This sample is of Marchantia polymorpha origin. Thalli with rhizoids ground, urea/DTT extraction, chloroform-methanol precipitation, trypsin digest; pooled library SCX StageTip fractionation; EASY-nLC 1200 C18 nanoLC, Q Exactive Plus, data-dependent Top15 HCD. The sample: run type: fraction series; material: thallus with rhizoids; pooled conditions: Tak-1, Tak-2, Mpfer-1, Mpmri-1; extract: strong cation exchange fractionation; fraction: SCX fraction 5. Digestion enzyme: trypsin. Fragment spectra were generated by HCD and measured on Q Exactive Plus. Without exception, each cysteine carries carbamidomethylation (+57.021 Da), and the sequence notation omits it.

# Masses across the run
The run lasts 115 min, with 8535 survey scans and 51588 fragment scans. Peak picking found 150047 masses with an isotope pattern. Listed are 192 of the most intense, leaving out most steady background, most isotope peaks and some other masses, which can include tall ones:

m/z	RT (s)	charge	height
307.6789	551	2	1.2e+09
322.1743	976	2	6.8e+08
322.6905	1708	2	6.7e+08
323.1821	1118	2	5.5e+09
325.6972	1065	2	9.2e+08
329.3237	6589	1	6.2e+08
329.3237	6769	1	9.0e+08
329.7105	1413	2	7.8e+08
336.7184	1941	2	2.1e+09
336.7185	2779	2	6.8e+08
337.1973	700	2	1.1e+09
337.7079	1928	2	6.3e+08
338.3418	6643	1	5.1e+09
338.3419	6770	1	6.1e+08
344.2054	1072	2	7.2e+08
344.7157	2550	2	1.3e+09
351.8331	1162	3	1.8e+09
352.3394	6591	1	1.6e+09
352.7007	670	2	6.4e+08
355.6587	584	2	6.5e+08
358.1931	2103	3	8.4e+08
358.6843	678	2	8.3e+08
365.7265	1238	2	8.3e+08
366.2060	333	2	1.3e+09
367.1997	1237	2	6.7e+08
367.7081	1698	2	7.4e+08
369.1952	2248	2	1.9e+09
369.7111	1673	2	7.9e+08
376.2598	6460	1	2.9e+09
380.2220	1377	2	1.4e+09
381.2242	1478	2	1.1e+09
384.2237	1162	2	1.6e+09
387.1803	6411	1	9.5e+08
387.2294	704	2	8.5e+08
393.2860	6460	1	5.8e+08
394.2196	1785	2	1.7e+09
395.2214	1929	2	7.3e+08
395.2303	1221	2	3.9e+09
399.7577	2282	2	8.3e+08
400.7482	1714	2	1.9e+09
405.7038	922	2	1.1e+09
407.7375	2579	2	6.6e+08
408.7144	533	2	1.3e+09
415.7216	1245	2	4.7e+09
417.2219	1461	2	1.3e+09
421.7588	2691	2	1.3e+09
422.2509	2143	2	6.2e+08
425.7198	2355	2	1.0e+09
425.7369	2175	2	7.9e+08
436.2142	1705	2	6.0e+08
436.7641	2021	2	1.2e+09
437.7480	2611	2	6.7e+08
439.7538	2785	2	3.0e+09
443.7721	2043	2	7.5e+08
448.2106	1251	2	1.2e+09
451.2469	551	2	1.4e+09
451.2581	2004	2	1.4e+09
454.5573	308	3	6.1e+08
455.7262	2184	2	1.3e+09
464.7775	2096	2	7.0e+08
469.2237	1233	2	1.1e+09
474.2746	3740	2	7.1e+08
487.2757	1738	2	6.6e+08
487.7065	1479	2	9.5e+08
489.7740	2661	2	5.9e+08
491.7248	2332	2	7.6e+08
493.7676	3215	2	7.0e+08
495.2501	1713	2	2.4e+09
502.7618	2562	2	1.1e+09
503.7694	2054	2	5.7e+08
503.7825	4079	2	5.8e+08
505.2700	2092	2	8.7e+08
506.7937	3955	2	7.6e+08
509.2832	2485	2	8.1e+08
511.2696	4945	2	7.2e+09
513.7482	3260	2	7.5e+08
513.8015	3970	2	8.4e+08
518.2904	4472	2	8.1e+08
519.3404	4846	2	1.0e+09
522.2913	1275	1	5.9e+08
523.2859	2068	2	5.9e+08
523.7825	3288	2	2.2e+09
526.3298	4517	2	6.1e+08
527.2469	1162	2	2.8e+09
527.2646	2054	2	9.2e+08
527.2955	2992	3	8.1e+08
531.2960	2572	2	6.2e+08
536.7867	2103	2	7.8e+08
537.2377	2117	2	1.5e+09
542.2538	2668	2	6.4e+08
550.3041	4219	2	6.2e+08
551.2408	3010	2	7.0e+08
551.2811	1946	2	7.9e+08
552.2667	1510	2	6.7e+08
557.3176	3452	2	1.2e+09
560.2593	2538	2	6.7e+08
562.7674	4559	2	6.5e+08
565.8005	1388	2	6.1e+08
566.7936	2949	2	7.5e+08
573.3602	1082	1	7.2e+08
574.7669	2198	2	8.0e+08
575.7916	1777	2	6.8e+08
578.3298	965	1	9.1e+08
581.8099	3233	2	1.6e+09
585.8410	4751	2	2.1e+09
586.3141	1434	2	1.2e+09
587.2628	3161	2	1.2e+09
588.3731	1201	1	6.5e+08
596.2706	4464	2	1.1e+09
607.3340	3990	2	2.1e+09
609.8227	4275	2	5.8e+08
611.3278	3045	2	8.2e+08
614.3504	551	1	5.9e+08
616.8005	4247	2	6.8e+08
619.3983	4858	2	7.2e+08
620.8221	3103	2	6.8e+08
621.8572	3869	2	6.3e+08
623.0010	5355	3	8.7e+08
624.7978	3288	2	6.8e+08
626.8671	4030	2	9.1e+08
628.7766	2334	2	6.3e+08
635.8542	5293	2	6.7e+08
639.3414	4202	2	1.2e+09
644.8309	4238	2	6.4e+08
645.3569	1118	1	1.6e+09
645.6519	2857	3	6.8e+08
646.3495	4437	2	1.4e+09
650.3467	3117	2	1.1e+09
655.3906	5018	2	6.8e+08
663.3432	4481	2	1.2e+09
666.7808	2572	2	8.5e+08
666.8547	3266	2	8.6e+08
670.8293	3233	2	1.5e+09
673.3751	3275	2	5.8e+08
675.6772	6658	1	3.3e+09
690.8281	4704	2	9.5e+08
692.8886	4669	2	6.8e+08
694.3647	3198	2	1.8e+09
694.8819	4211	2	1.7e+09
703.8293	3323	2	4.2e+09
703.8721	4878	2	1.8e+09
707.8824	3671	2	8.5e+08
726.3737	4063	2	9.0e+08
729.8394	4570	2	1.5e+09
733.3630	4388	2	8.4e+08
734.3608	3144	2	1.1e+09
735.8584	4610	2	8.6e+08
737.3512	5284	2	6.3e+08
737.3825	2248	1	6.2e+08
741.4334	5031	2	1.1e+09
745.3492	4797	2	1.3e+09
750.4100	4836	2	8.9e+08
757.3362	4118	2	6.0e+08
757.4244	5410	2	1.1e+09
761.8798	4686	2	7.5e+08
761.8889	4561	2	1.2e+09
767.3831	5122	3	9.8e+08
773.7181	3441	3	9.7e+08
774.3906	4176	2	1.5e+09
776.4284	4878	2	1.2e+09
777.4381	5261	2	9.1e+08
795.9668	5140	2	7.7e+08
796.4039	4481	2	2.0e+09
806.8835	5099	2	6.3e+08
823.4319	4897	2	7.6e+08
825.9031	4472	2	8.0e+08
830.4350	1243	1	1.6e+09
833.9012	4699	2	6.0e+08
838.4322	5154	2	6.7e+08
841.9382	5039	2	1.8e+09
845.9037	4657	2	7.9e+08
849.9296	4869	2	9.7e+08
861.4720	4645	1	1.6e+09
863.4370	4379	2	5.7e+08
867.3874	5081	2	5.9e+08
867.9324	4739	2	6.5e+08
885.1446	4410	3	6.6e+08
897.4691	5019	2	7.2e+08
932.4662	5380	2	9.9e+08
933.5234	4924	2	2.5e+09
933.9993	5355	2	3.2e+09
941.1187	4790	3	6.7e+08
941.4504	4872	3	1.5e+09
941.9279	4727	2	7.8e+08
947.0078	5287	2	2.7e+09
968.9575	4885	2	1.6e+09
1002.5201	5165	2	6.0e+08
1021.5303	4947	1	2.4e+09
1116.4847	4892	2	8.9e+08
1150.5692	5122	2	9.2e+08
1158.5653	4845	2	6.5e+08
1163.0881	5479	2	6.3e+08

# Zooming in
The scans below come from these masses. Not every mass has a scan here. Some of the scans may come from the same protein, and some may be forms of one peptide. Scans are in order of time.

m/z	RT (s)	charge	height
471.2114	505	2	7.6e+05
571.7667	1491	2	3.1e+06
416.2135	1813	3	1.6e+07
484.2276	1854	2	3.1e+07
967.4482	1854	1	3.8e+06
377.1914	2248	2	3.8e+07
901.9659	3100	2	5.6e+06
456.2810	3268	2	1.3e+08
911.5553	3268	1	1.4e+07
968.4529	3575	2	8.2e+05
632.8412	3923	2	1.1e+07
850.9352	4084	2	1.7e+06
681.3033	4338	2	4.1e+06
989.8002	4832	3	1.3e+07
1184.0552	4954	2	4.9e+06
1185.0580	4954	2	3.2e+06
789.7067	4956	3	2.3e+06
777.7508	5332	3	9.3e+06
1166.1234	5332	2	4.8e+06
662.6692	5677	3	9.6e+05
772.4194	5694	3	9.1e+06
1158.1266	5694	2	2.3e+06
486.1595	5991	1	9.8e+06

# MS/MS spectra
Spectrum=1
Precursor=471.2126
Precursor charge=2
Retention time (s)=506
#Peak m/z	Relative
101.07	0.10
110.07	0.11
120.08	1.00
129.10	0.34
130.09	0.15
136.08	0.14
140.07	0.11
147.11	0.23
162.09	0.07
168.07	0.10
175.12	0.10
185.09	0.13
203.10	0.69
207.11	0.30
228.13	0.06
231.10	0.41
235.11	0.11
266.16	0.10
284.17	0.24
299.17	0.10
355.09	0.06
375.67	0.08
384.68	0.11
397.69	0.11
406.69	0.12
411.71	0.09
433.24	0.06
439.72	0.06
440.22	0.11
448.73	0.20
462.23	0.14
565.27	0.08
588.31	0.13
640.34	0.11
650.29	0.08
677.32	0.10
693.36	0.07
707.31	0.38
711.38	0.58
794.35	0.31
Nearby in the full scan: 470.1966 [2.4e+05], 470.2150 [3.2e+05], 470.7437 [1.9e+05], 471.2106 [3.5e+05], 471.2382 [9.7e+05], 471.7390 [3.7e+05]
Interpretation: FSGGCGSAAK - 0.85
Interpreted peaks: 120.08 is imm F, 129.10 is y1-H2O, 130.09 is y1-NH3, 147.11 is y1, 207.11 is a2, 235.11 is b2, 433.24 is y5, 650.29 is y7, 707.31 is y8, 794.35 is y9

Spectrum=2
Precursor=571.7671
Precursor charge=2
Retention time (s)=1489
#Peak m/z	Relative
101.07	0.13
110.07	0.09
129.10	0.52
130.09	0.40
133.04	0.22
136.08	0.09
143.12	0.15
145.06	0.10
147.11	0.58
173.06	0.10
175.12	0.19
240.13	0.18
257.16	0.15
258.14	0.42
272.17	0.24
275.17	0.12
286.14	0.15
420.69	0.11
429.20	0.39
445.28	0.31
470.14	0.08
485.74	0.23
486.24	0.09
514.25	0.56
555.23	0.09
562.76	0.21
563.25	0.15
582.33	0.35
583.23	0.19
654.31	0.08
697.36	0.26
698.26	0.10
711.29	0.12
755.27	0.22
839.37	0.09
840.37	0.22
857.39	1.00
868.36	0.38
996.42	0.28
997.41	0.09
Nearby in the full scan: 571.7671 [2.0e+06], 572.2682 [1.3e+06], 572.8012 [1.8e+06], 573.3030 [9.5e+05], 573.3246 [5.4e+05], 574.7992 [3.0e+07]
Interpretation: DGICDHGIQK - 0.99
Interpreted peaks: 101.07 is imm Q, 110.07 is imm H, 129.10 is y1-H2O, 130.09 is y1-NH3, 133.04 is imm C(cam), 145.06 is a2, 147.11 is y1, 173.06 is b2, 257.16 is y2-H2O, 258.14 is a3, 275.17 is y2, 286.14 is b3, 420.69 is y7-NH3++, 429.20 is y7++, 445.28 is y4, 470.14 is internal CDHG, 485.74 is y8++, 514.25 is y9++, 562.76 is parent-H2O++, 563.25 is parent-NH3++, 582.33 is y5, 697.36 is y6, 698.26 is b6, 755.27 is b7, 840.37 is y7-NH3, 857.39 is y7, 868.36 is b8, 996.42 is b9

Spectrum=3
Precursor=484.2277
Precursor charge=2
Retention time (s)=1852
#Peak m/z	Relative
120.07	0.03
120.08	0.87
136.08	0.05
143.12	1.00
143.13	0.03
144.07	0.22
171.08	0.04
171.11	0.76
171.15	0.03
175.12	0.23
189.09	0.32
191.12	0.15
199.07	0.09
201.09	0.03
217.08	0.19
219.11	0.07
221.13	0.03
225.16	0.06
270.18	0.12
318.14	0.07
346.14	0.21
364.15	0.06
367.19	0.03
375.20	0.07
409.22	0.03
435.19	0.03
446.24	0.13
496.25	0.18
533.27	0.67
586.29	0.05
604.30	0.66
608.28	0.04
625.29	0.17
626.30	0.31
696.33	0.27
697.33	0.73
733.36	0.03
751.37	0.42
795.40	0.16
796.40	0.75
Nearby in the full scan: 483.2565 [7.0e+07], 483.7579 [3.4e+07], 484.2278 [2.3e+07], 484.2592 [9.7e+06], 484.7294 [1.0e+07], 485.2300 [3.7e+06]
Interpretation: DTFASAAER - 0.99
Interpreted peaks: 120.08 is imm F, 175.12 is y1, 189.09 is a2, 191.12 is internal FA-CO, 199.07 is b2-H2O, 201.09 is internal AE, 217.08 is b2, 219.11 is internal FA, 346.14 is b3-H2O, 364.15 is b3, 367.19 is y7-H2O++, 375.20 is y3, 435.19 is b4, 446.24 is y4, 533.27 is y5, 586.29 is y6-H2O, 604.30 is y6, 733.36 is y7-H2O, 751.37 is y7

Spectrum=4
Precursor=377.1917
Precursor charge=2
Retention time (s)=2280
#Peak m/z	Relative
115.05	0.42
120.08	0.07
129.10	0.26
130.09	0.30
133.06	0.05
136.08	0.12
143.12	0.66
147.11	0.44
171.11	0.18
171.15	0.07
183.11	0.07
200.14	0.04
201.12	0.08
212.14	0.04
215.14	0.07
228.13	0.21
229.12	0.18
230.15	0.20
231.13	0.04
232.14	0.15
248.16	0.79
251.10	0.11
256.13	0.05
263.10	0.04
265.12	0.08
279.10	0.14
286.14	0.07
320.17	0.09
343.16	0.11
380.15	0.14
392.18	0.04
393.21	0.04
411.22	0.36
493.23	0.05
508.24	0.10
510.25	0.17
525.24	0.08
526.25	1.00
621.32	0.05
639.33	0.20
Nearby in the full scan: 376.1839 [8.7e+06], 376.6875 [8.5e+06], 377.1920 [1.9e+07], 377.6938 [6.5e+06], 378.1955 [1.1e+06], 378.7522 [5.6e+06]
Interpretation: GGYDLTK - 0.50
Interpreted peaks: 115.05 is b2, 129.10 is y1-H2O, 130.09 is y1-NH3, 136.08 is imm Y, 147.11 is y1, 230.15 is y2-H2O, 231.13 is y2-NH3, 248.16 is y2, 320.17 is y5++, 392.18 is internal YDL, 493.23 is internal YDLT, 621.32 is y5-H2O, 639.33 is y5

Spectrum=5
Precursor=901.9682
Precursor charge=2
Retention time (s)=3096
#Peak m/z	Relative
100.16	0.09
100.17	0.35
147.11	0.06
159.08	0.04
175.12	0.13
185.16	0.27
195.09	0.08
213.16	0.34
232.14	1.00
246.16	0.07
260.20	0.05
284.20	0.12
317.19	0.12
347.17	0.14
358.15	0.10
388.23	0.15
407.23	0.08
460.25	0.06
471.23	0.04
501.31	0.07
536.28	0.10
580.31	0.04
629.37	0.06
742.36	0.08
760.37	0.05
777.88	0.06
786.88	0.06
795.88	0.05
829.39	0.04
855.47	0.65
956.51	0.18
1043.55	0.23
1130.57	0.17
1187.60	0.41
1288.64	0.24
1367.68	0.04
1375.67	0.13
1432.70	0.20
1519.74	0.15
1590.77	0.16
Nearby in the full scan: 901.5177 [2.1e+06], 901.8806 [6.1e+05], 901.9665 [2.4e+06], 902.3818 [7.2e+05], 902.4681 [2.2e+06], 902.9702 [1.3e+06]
Interpretation: IVASGSTGSSTPEQLAAAR - 0.99
Interpreted peaks: 159.08 is internal AS, 175.12 is y1, 185.16 is a2, 213.16 is b2, 246.16 is y2, 284.20 is b3, 317.19 is y3, 388.23 is y4, 501.31 is y5, 629.37 is y6, 760.37 is b9, 786.88 is y17-H2O++, 795.88 is y17++, 829.39 is b10-H2O, 855.47 is y8, 956.51 is y9, 1043.55 is y10, 1130.57 is y11, 1187.60 is y12, 1288.64 is y13, 1375.67 is y14, 1432.70 is y15, 1519.74 is y16, 1590.77 is y17

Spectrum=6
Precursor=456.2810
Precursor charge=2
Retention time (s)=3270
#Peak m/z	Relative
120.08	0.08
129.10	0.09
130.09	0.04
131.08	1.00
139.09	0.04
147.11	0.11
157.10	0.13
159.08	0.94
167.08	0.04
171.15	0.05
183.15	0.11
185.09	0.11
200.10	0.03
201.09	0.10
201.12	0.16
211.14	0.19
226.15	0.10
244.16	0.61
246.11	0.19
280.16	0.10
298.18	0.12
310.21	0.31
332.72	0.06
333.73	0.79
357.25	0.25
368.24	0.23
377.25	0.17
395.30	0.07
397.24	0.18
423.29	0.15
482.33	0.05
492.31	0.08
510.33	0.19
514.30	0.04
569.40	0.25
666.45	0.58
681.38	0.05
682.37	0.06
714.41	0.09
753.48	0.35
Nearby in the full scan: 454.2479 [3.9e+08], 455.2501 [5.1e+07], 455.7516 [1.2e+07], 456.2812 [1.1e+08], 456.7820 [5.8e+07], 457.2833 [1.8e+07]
Interpretation: SASPLVLPK - 0.99
Interpreted peaks: 129.10 is y1-H2O, 130.09 is y1-NH3, 131.08 is a2, 147.11 is y1, 157.10 is internal SP-CO, 159.08 is b2, 167.08 is internal SP-H2O, 183.15 is internal PL-CO, 185.09 is internal SP, 211.14 is internal PL, 226.15 is y2-H2O, 244.16 is y2, 246.11 is b3, 280.16 is internal SPL-H2O, 298.18 is internal SPL, 310.21 is internal PLV, 333.73 is y6++, 357.25 is y3, 368.24 is y7-H2O++, 377.25 is y7++, 397.24 is internal SPLV, 423.29 is internal PLVL, 569.40 is y5, 666.45 is y6, 753.48 is y7

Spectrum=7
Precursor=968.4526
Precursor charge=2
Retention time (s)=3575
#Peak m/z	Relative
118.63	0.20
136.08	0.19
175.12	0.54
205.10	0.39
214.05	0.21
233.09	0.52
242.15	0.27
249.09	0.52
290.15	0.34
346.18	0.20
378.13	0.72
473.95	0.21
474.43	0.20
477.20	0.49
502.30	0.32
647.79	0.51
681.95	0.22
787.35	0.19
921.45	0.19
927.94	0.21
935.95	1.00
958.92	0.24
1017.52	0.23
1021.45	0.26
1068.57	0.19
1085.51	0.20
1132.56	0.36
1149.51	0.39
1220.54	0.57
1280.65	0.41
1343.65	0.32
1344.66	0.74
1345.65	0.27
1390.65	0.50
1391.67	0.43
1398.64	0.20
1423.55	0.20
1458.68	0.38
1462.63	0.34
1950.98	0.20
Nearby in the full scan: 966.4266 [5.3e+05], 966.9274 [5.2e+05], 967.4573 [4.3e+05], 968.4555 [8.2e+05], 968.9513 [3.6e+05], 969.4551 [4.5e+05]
Interpretation: TMLQNQAQEM[Oxidation]QDLVDR - 0.99
Interpreted peaks: 175.12 is y1, 205.10 is a2, 233.09 is b2, 290.15 is y2, 346.18 is b3, 502.30 is y4, 787.35 is y13-NH3++, 1021.45 is y8, 1085.51 is y9-CH4SO, 1149.51 is y9, 1220.54 is y10, 1462.63 is y12

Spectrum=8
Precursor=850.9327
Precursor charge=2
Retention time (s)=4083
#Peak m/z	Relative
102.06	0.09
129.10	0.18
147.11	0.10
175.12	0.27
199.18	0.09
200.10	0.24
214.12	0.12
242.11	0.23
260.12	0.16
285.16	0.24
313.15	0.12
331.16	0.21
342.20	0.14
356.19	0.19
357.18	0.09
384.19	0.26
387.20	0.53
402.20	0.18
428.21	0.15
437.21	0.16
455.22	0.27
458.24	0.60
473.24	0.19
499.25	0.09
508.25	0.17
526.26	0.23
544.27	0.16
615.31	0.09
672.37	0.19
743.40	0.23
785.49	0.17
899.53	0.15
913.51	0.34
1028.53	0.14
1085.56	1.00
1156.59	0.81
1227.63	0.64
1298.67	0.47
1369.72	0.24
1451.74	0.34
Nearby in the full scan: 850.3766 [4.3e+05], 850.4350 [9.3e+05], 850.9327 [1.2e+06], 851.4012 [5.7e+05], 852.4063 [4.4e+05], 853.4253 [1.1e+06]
Interpretation: STAAAAAAGDGLATIAPDR via the M+1 peak - 0.99
Interpreted peaks: 175.12 is y1, 200.10 is internal AAG, 214.12 is internal AAA, 242.11 is b3-H2O, 260.12 is b3, 285.16 is internal AAAA, 313.15 is b4-H2O, 331.16 is b4, 357.18 is internal DGLA, 384.19 is b5-H2O, 387.20 is y3, 402.20 is b5, 455.22 is b6-H2O, 458.24 is y4, 473.24 is b6, 526.26 is b7-H2O, 544.27 is b7, 615.31 is b8, 672.37 is y6, 743.40 is y7, 913.51 is y9, 1028.53 is y10, 1085.56 is y11, 1156.59 is y12, 1227.63 is y13, 1298.67 is y14, 1369.72 is y15

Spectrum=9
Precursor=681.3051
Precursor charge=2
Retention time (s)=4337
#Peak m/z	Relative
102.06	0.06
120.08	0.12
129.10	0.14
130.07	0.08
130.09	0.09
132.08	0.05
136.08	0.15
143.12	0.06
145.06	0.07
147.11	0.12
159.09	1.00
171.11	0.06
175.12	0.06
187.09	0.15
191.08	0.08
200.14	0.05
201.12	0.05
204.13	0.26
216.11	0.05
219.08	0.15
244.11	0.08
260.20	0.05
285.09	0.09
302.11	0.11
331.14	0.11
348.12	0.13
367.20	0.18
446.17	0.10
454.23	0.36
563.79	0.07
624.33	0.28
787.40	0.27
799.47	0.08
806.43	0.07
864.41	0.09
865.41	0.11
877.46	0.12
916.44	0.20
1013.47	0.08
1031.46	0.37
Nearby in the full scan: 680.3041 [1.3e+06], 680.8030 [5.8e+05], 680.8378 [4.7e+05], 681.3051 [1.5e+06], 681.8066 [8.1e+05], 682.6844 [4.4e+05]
Interpretation: SGWDEYGISYGK - 0.99
Interpreted peaks: 102.06 is imm E, 129.10 is y1-H2O, 130.09 is y1-NH3, 136.08 is imm Y, 143.12 is internal GI-CO, 145.06 is b2, 147.11 is y1, 159.09 is imm W, 171.11 is internal GI, 201.12 is internal IS, 204.13 is y2, 216.11 is internal GW-CO, 244.11 is internal GW, 302.11 is internal WD, 331.14 is b3, 367.20 is y3, 446.17 is b4, 454.23 is y4, 624.33 is y6, 787.40 is y7, 916.44 is y8, 1031.46 is y9

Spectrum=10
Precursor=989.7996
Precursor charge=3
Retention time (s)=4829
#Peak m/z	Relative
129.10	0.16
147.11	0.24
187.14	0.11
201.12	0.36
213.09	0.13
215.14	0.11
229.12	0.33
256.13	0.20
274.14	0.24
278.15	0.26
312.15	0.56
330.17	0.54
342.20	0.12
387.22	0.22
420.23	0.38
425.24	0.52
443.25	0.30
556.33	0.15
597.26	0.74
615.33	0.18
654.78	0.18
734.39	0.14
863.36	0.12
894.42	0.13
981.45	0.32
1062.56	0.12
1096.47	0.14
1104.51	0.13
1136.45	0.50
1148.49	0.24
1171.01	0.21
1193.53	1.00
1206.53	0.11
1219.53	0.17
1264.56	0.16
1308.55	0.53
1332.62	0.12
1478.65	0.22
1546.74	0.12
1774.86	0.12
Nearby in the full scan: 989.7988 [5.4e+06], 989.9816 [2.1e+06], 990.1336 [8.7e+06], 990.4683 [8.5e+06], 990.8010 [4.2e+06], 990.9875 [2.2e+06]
Interpretation: DLTILAPHNSPNTDGIDPDSCTNVCIK - 0.99
Interpreted peaks: 129.10 is y1-H2O, 147.11 is y1, 187.14 is internal LT-CO, 201.12 is a2, 213.09 is internal DP, 215.14 is internal LT, 229.12 is b2, 312.15 is b3-H2O, 330.17 is b3, 420.23 is y3, 425.24 is b4-H2O, 443.25 is b4, 556.33 is b5, 597.26 is y10++, 654.78 is y11++, 734.39 is y6, 894.42 is y7, 981.45 is y8, 1062.56 is b10, 1096.47 is y9, 1171.01 is y21++, 1193.53 is y10, 1206.53 is y22++, 1308.55 is y11, 1478.65 is y13, 1546.74 is b15, 1774.86 is b17

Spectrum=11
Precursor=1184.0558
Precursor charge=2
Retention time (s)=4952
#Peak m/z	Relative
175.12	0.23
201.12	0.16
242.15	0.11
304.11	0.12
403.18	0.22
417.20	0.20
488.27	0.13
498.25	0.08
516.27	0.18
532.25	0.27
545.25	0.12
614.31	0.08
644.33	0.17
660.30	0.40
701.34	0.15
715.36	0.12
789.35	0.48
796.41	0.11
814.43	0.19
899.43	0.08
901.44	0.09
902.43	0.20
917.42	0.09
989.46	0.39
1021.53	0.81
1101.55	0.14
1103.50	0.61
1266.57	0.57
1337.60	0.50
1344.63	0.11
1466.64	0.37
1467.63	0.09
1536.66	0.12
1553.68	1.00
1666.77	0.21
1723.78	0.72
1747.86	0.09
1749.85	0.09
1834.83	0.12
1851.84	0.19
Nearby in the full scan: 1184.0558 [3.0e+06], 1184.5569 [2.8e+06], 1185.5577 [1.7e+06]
Interpretation: VTSDLQGLSEAYNSLEQNNER - 0.99
Interpreted peaks: 175.12 is y1, 201.12 is b2, 242.15 is internal LQ, 304.11 is internal TSD, 403.18 is b4, 417.20 is internal TSDL, 488.27 is a5, 498.25 is b5-H2O, 516.27 is b5, 532.25 is y4, 644.33 is b6, 660.30 is y5, 701.34 is b7, 789.35 is y6, 796.41 is b8-H2O, 814.43 is b8, 902.43 is y7, 917.42 is y16-H2O++, 989.46 is y8, 1101.55 is b11, 1103.50 is y9, 1266.57 is y10, 1337.60 is y11, 1466.64 is y12, 1536.66 is y13-NH3, 1553.68 is y13, 1666.77 is y14, 1723.78 is y15, 1851.84 is y16

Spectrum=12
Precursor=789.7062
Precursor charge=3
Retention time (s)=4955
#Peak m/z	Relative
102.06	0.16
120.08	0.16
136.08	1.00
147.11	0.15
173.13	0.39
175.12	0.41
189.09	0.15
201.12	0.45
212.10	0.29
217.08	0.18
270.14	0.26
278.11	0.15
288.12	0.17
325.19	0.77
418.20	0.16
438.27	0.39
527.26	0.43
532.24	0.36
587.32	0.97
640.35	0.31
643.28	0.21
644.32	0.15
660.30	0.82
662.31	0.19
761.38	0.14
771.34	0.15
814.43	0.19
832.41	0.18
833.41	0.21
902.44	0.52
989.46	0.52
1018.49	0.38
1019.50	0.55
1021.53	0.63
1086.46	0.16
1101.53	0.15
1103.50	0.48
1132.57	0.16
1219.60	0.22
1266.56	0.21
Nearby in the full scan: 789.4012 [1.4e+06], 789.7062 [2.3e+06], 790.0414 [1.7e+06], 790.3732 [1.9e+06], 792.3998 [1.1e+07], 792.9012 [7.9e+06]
Same neutral mass as scan 11, in a different charge state and at about the same time. Recurring here: that scan's b11, y1, y4, y5, y7, y8, y9 and y10.
Interpretation: VTSDLQGLSEAYNSLEQNNER - 0.99
Interpreted peaks: 102.06 is imm E, 136.08 is imm Y, 173.13 is a2, 175.12 is y1, 201.12 is b2, 217.08 is internal SE, 270.14 is b3-H2O, 278.11 is internal YN, 288.12 is internal SEA, 418.20 is y3, 532.24 is y4, 643.28 is y5-NH3, 644.32 is b6, 660.30 is y5, 771.34 is y6-H2O, 814.43 is b8, 902.44 is y7, 989.46 is y8, 1086.46 is y9-NH3, 1101.53 is b11, 1103.50 is y9, 1266.56 is y10
Likely interfering peptide: TSVASIWAVGDVTDR (2+), giving 189.09 is b2, 662.31 is y6, 761.38 is y7, 832.41 is y8, 1018.49 is y9

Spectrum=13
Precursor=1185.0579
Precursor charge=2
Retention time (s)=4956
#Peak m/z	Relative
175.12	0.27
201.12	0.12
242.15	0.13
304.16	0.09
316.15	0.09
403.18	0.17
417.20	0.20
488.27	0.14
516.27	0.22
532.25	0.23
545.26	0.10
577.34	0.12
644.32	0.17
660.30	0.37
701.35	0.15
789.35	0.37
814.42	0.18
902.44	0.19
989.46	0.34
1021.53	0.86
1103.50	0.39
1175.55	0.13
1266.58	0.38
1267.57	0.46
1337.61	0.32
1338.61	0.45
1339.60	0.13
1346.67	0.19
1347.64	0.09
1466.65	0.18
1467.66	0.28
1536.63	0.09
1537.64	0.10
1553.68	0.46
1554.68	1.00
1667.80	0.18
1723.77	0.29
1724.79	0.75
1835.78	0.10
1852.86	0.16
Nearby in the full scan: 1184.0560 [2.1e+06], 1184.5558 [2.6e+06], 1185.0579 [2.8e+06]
Interpretation: VTSDLQGLSEAYNSLEQNNER via the M+2 peak - 0.99
Interpreted peaks: 175.12 is y1, 201.12 is b2, 242.15 is internal LQ, 304.16 is y2, 316.15 is internal SDL, 403.18 is b4, 417.20 is internal TSDL, 488.27 is a5, 516.27 is b5, 532.25 is y4, 644.32 is b6, 660.30 is y5, 701.35 is b7, 789.35 is y6, 814.42 is b8, 902.44 is y7, 989.46 is y8, 1103.50 is y9, 1175.55 is parent-NH3++, 1266.58 is y10, 1337.61 is y11, 1338.61 is y11 isotope, 1466.65 is y12, 1467.66 is y12 isotope, 1536.63 is y13-NH3, 1537.64 is y13-NH3 isotope, 1553.68 is y13, 1554.68 is y13 isotope, 1723.77 is y15, 1724.79 is y15 isotope

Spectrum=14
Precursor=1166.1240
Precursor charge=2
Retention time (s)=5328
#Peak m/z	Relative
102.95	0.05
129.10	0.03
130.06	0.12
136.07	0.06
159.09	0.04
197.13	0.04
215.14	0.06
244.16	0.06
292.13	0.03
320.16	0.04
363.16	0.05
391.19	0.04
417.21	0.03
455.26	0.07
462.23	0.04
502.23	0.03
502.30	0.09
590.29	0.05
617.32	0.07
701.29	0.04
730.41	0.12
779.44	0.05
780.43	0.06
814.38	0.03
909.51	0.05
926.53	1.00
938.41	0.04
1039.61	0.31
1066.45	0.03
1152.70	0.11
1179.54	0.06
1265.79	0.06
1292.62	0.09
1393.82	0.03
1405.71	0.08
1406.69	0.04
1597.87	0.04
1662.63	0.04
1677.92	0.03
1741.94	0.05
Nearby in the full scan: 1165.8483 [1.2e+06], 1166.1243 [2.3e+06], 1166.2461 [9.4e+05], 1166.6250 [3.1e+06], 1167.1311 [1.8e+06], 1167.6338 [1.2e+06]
Interpretation: VGYAAQGSGM[Oxidation]QLIIPVLDNQLK - 0.99
Interpreted peaks: 129.10 is a2, 136.07 is imm Y, 197.13 is internal PV, 292.13 is internal GYA, 320.16 is b3, 363.16 is internal GYAA, 391.19 is b4, 462.23 is b5, 502.30 is y4, 590.29 is b6, 617.32 is y5, 730.41 is y6, 909.51 is y8-NH3, 926.53 is y8, 938.41 is b10, 1039.61 is y9, 1066.45 is b11, 1152.70 is y10, 1179.54 is b12, 1265.79 is y11, 1292.62 is b13, 1393.82 is y12, 1405.71 is b14, 1597.87 is y14, 1741.94 is y16

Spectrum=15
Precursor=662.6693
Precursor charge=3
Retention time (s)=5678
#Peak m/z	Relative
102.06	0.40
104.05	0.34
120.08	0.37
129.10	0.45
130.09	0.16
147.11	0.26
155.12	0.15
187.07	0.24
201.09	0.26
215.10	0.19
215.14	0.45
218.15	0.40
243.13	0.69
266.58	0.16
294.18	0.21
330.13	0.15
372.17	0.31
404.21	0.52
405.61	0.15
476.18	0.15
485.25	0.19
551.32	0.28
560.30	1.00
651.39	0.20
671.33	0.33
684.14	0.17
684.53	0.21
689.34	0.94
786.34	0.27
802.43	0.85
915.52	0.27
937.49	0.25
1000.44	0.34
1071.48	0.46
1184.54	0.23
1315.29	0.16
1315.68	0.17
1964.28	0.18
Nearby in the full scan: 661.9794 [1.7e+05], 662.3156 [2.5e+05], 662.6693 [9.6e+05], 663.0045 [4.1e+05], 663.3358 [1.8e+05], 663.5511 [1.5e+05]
Interpretation: LEELGEDVDALLEGVGEAK - 0.99
Interpreted peaks: 102.06 is imm E, 129.10 is y1-H2O, 130.09 is y1-NH3, 147.11 is y1, 187.07 is internal GE, 201.09 is internal EA, 215.10 is internal DV, 215.14 is a2, 218.15 is y2, 243.13 is b2, 330.13 is internal DVD, 372.17 is b3, 404.21 is y4, 485.25 is b4, 560.30 is y6, 671.33 is b6, 689.34 is y7, 786.34 is b7, 802.43 is y8, 915.52 is y9, 1000.44 is b9, 1071.48 is b10, 1184.54 is b11, 1315.68 is y13

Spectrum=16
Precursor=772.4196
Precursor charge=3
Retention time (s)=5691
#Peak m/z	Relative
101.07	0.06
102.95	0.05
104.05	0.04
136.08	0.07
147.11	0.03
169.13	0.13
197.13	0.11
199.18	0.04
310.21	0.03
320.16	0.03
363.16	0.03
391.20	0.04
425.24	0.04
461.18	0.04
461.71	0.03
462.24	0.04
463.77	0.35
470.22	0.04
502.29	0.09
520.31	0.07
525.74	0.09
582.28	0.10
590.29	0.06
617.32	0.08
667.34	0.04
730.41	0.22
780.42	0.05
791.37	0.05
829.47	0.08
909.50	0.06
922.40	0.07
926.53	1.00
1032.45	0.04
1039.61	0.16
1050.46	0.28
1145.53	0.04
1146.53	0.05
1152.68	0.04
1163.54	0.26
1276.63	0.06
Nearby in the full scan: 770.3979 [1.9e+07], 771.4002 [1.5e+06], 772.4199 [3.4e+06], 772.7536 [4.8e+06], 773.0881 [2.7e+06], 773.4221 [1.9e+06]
Against scan 14, this peptide measures about 16.00 Da lighter. The peaks in common include that scan's b5, b6, y4, y5, y6, y8, y9 and y10. Shifted by that mass: scan 14's b10 to 922.40, b11 to 1050.46, b12 to 1163.54, b13 to 1276.63.
Interpretation: VGYAAQGSGMQLIIPVLDNQLK - 0.99
Interpreted peaks: 101.07 is imm Q, 104.05 is imm M, 136.08 is imm Y, 147.11 is y1, 169.13 is internal PV-CO, 197.13 is internal PV, 310.21 is internal IPV, 320.16 is b3, 363.16 is internal GYAA, 391.20 is b4, 425.24 is internal PVLD, 462.24 is b5, 463.77 is y8++, 502.29 is y4, 520.31 is y9++, 590.29 is b6, 617.32 is y5, 667.34 is internal PVLDNQ, 730.41 is y6, 791.37 is b9, 829.47 is y7, 909.50 is y8-NH3, 922.40 is b10, 926.53 is y8, 1032.45 is b11-H2O, 1039.61 is y9, 1050.46 is b11, 1145.53 is b12-H2O, 1146.53 is b12-H2O isotope, 1152.68 is y10, 1163.54 is b12, 1276.63 is b13

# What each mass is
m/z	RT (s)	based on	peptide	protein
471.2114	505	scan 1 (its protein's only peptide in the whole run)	FSGGCGSAAK	tRNA-dihydrouridine(16/17) synthase [NAD(P)(+)] (A0A176WED4) (rests on one peptide)
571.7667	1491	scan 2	DGICDHGIQK	Pectate lyase superfamily protein domain-containing protein (A0AAF6BZB8)
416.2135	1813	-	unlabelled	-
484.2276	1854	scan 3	DTFASAAER	Proteasome subunit beta (A0A176VI70)
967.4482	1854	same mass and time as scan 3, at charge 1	DTFASAAER	Proteasome subunit beta (A0A176VI70)
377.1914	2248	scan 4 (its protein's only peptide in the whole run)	GGYDLTK (only a guess)	HTH myb-type domain-containing protein (A0A176WRZ9), if the peptide is right (rests on one peptide)
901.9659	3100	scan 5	IVASGSTGSSTPEQLAAAR	Vesicle tethering protein Uso1/P115-like head domain-containing protein (A0A176WL33)
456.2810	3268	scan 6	SASPLVLPK	Proteasome subunit beta (A0A176VI70)
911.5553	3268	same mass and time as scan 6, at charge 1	SASPLVLPK	Proteasome subunit beta (A0A176VI70)
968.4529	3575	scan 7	TMLQNQAQEM[Oxidation]QDLVDR	Vesicle tethering protein Uso1/P115-like head domain-containing protein (A0A176WL33)
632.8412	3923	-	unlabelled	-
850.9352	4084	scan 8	STAAAAAAGDGLATIAPDR via the M+1 peak	Vesicle tethering protein Uso1/P115-like head domain-containing protein (A0A176WL33)
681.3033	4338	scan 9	SGWDEYGISYGK	Pectate lyase superfamily protein domain-containing protein (A0AAF6BZB8)
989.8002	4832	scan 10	DLTILAPHNSPNTDGIDPDSCTNVCIK	Pectate lyase superfamily protein domain-containing protein (A0AAF6BZB8)
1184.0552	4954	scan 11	VTSDLQGLSEAYNSLEQNNER	Vesicle tethering protein Uso1/P115-like head domain-containing protein (A0A176WL33)
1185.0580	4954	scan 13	VTSDLQGLSEAYNSLEQNNER via the M+2 peak	Vesicle tethering protein Uso1/P115-like head domain-containing protein (A0A176WL33)
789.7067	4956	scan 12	VTSDLQGLSEAYNSLEQNNER	Vesicle tethering protein Uso1/P115-like head domain-containing protein (A0A176WL33)
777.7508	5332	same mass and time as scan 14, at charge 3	VGYAAQGSGM[Oxidation]QLIIPVLDNQLK	Proteasome subunit beta (A0A176VI70)
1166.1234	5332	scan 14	VGYAAQGSGM[Oxidation]QLIIPVLDNQLK	Proteasome subunit beta (A0A176VI70)
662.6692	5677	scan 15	LEELGEDVDALLEGVGEAK	Vesicle tethering protein Uso1/P115-like head domain-containing protein (A0A176WL33)
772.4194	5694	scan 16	VGYAAQGSGMQLIIPVLDNQLK	Proteasome subunit beta (A0A176VI70)
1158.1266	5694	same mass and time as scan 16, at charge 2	VGYAAQGSGMQLIIPVLDNQLK	Proteasome subunit beta (A0A176VI70)
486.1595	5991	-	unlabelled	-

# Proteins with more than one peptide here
- Scans 2, 9 and 10: 3 peptides of Pectate lyase superfamily protein domain-containing protein (Mp_7g13870, A0AAF6BZB8). These scans cover residues 61-70, 250-276 and 291-302 of its 521 residues.
- Scans 3, 6, 14 and 16: 3 peptides of Proteasome subunit beta (AXG93_154s1130, A0A176VI70). These scans cover residues 155-185 and 203-211 of its 239 residues.
- Scans 5, 7, 8, 11, 12, 13 and 15: 5 peptides of Vesicle tethering protein Uso1/P115-like head domain-containing protein (AXG93_4123s1160, A0A176WL33). These scans cover residues 699-717, 793-808, 882-902, 913-931 and 967-985 of its 993 residues.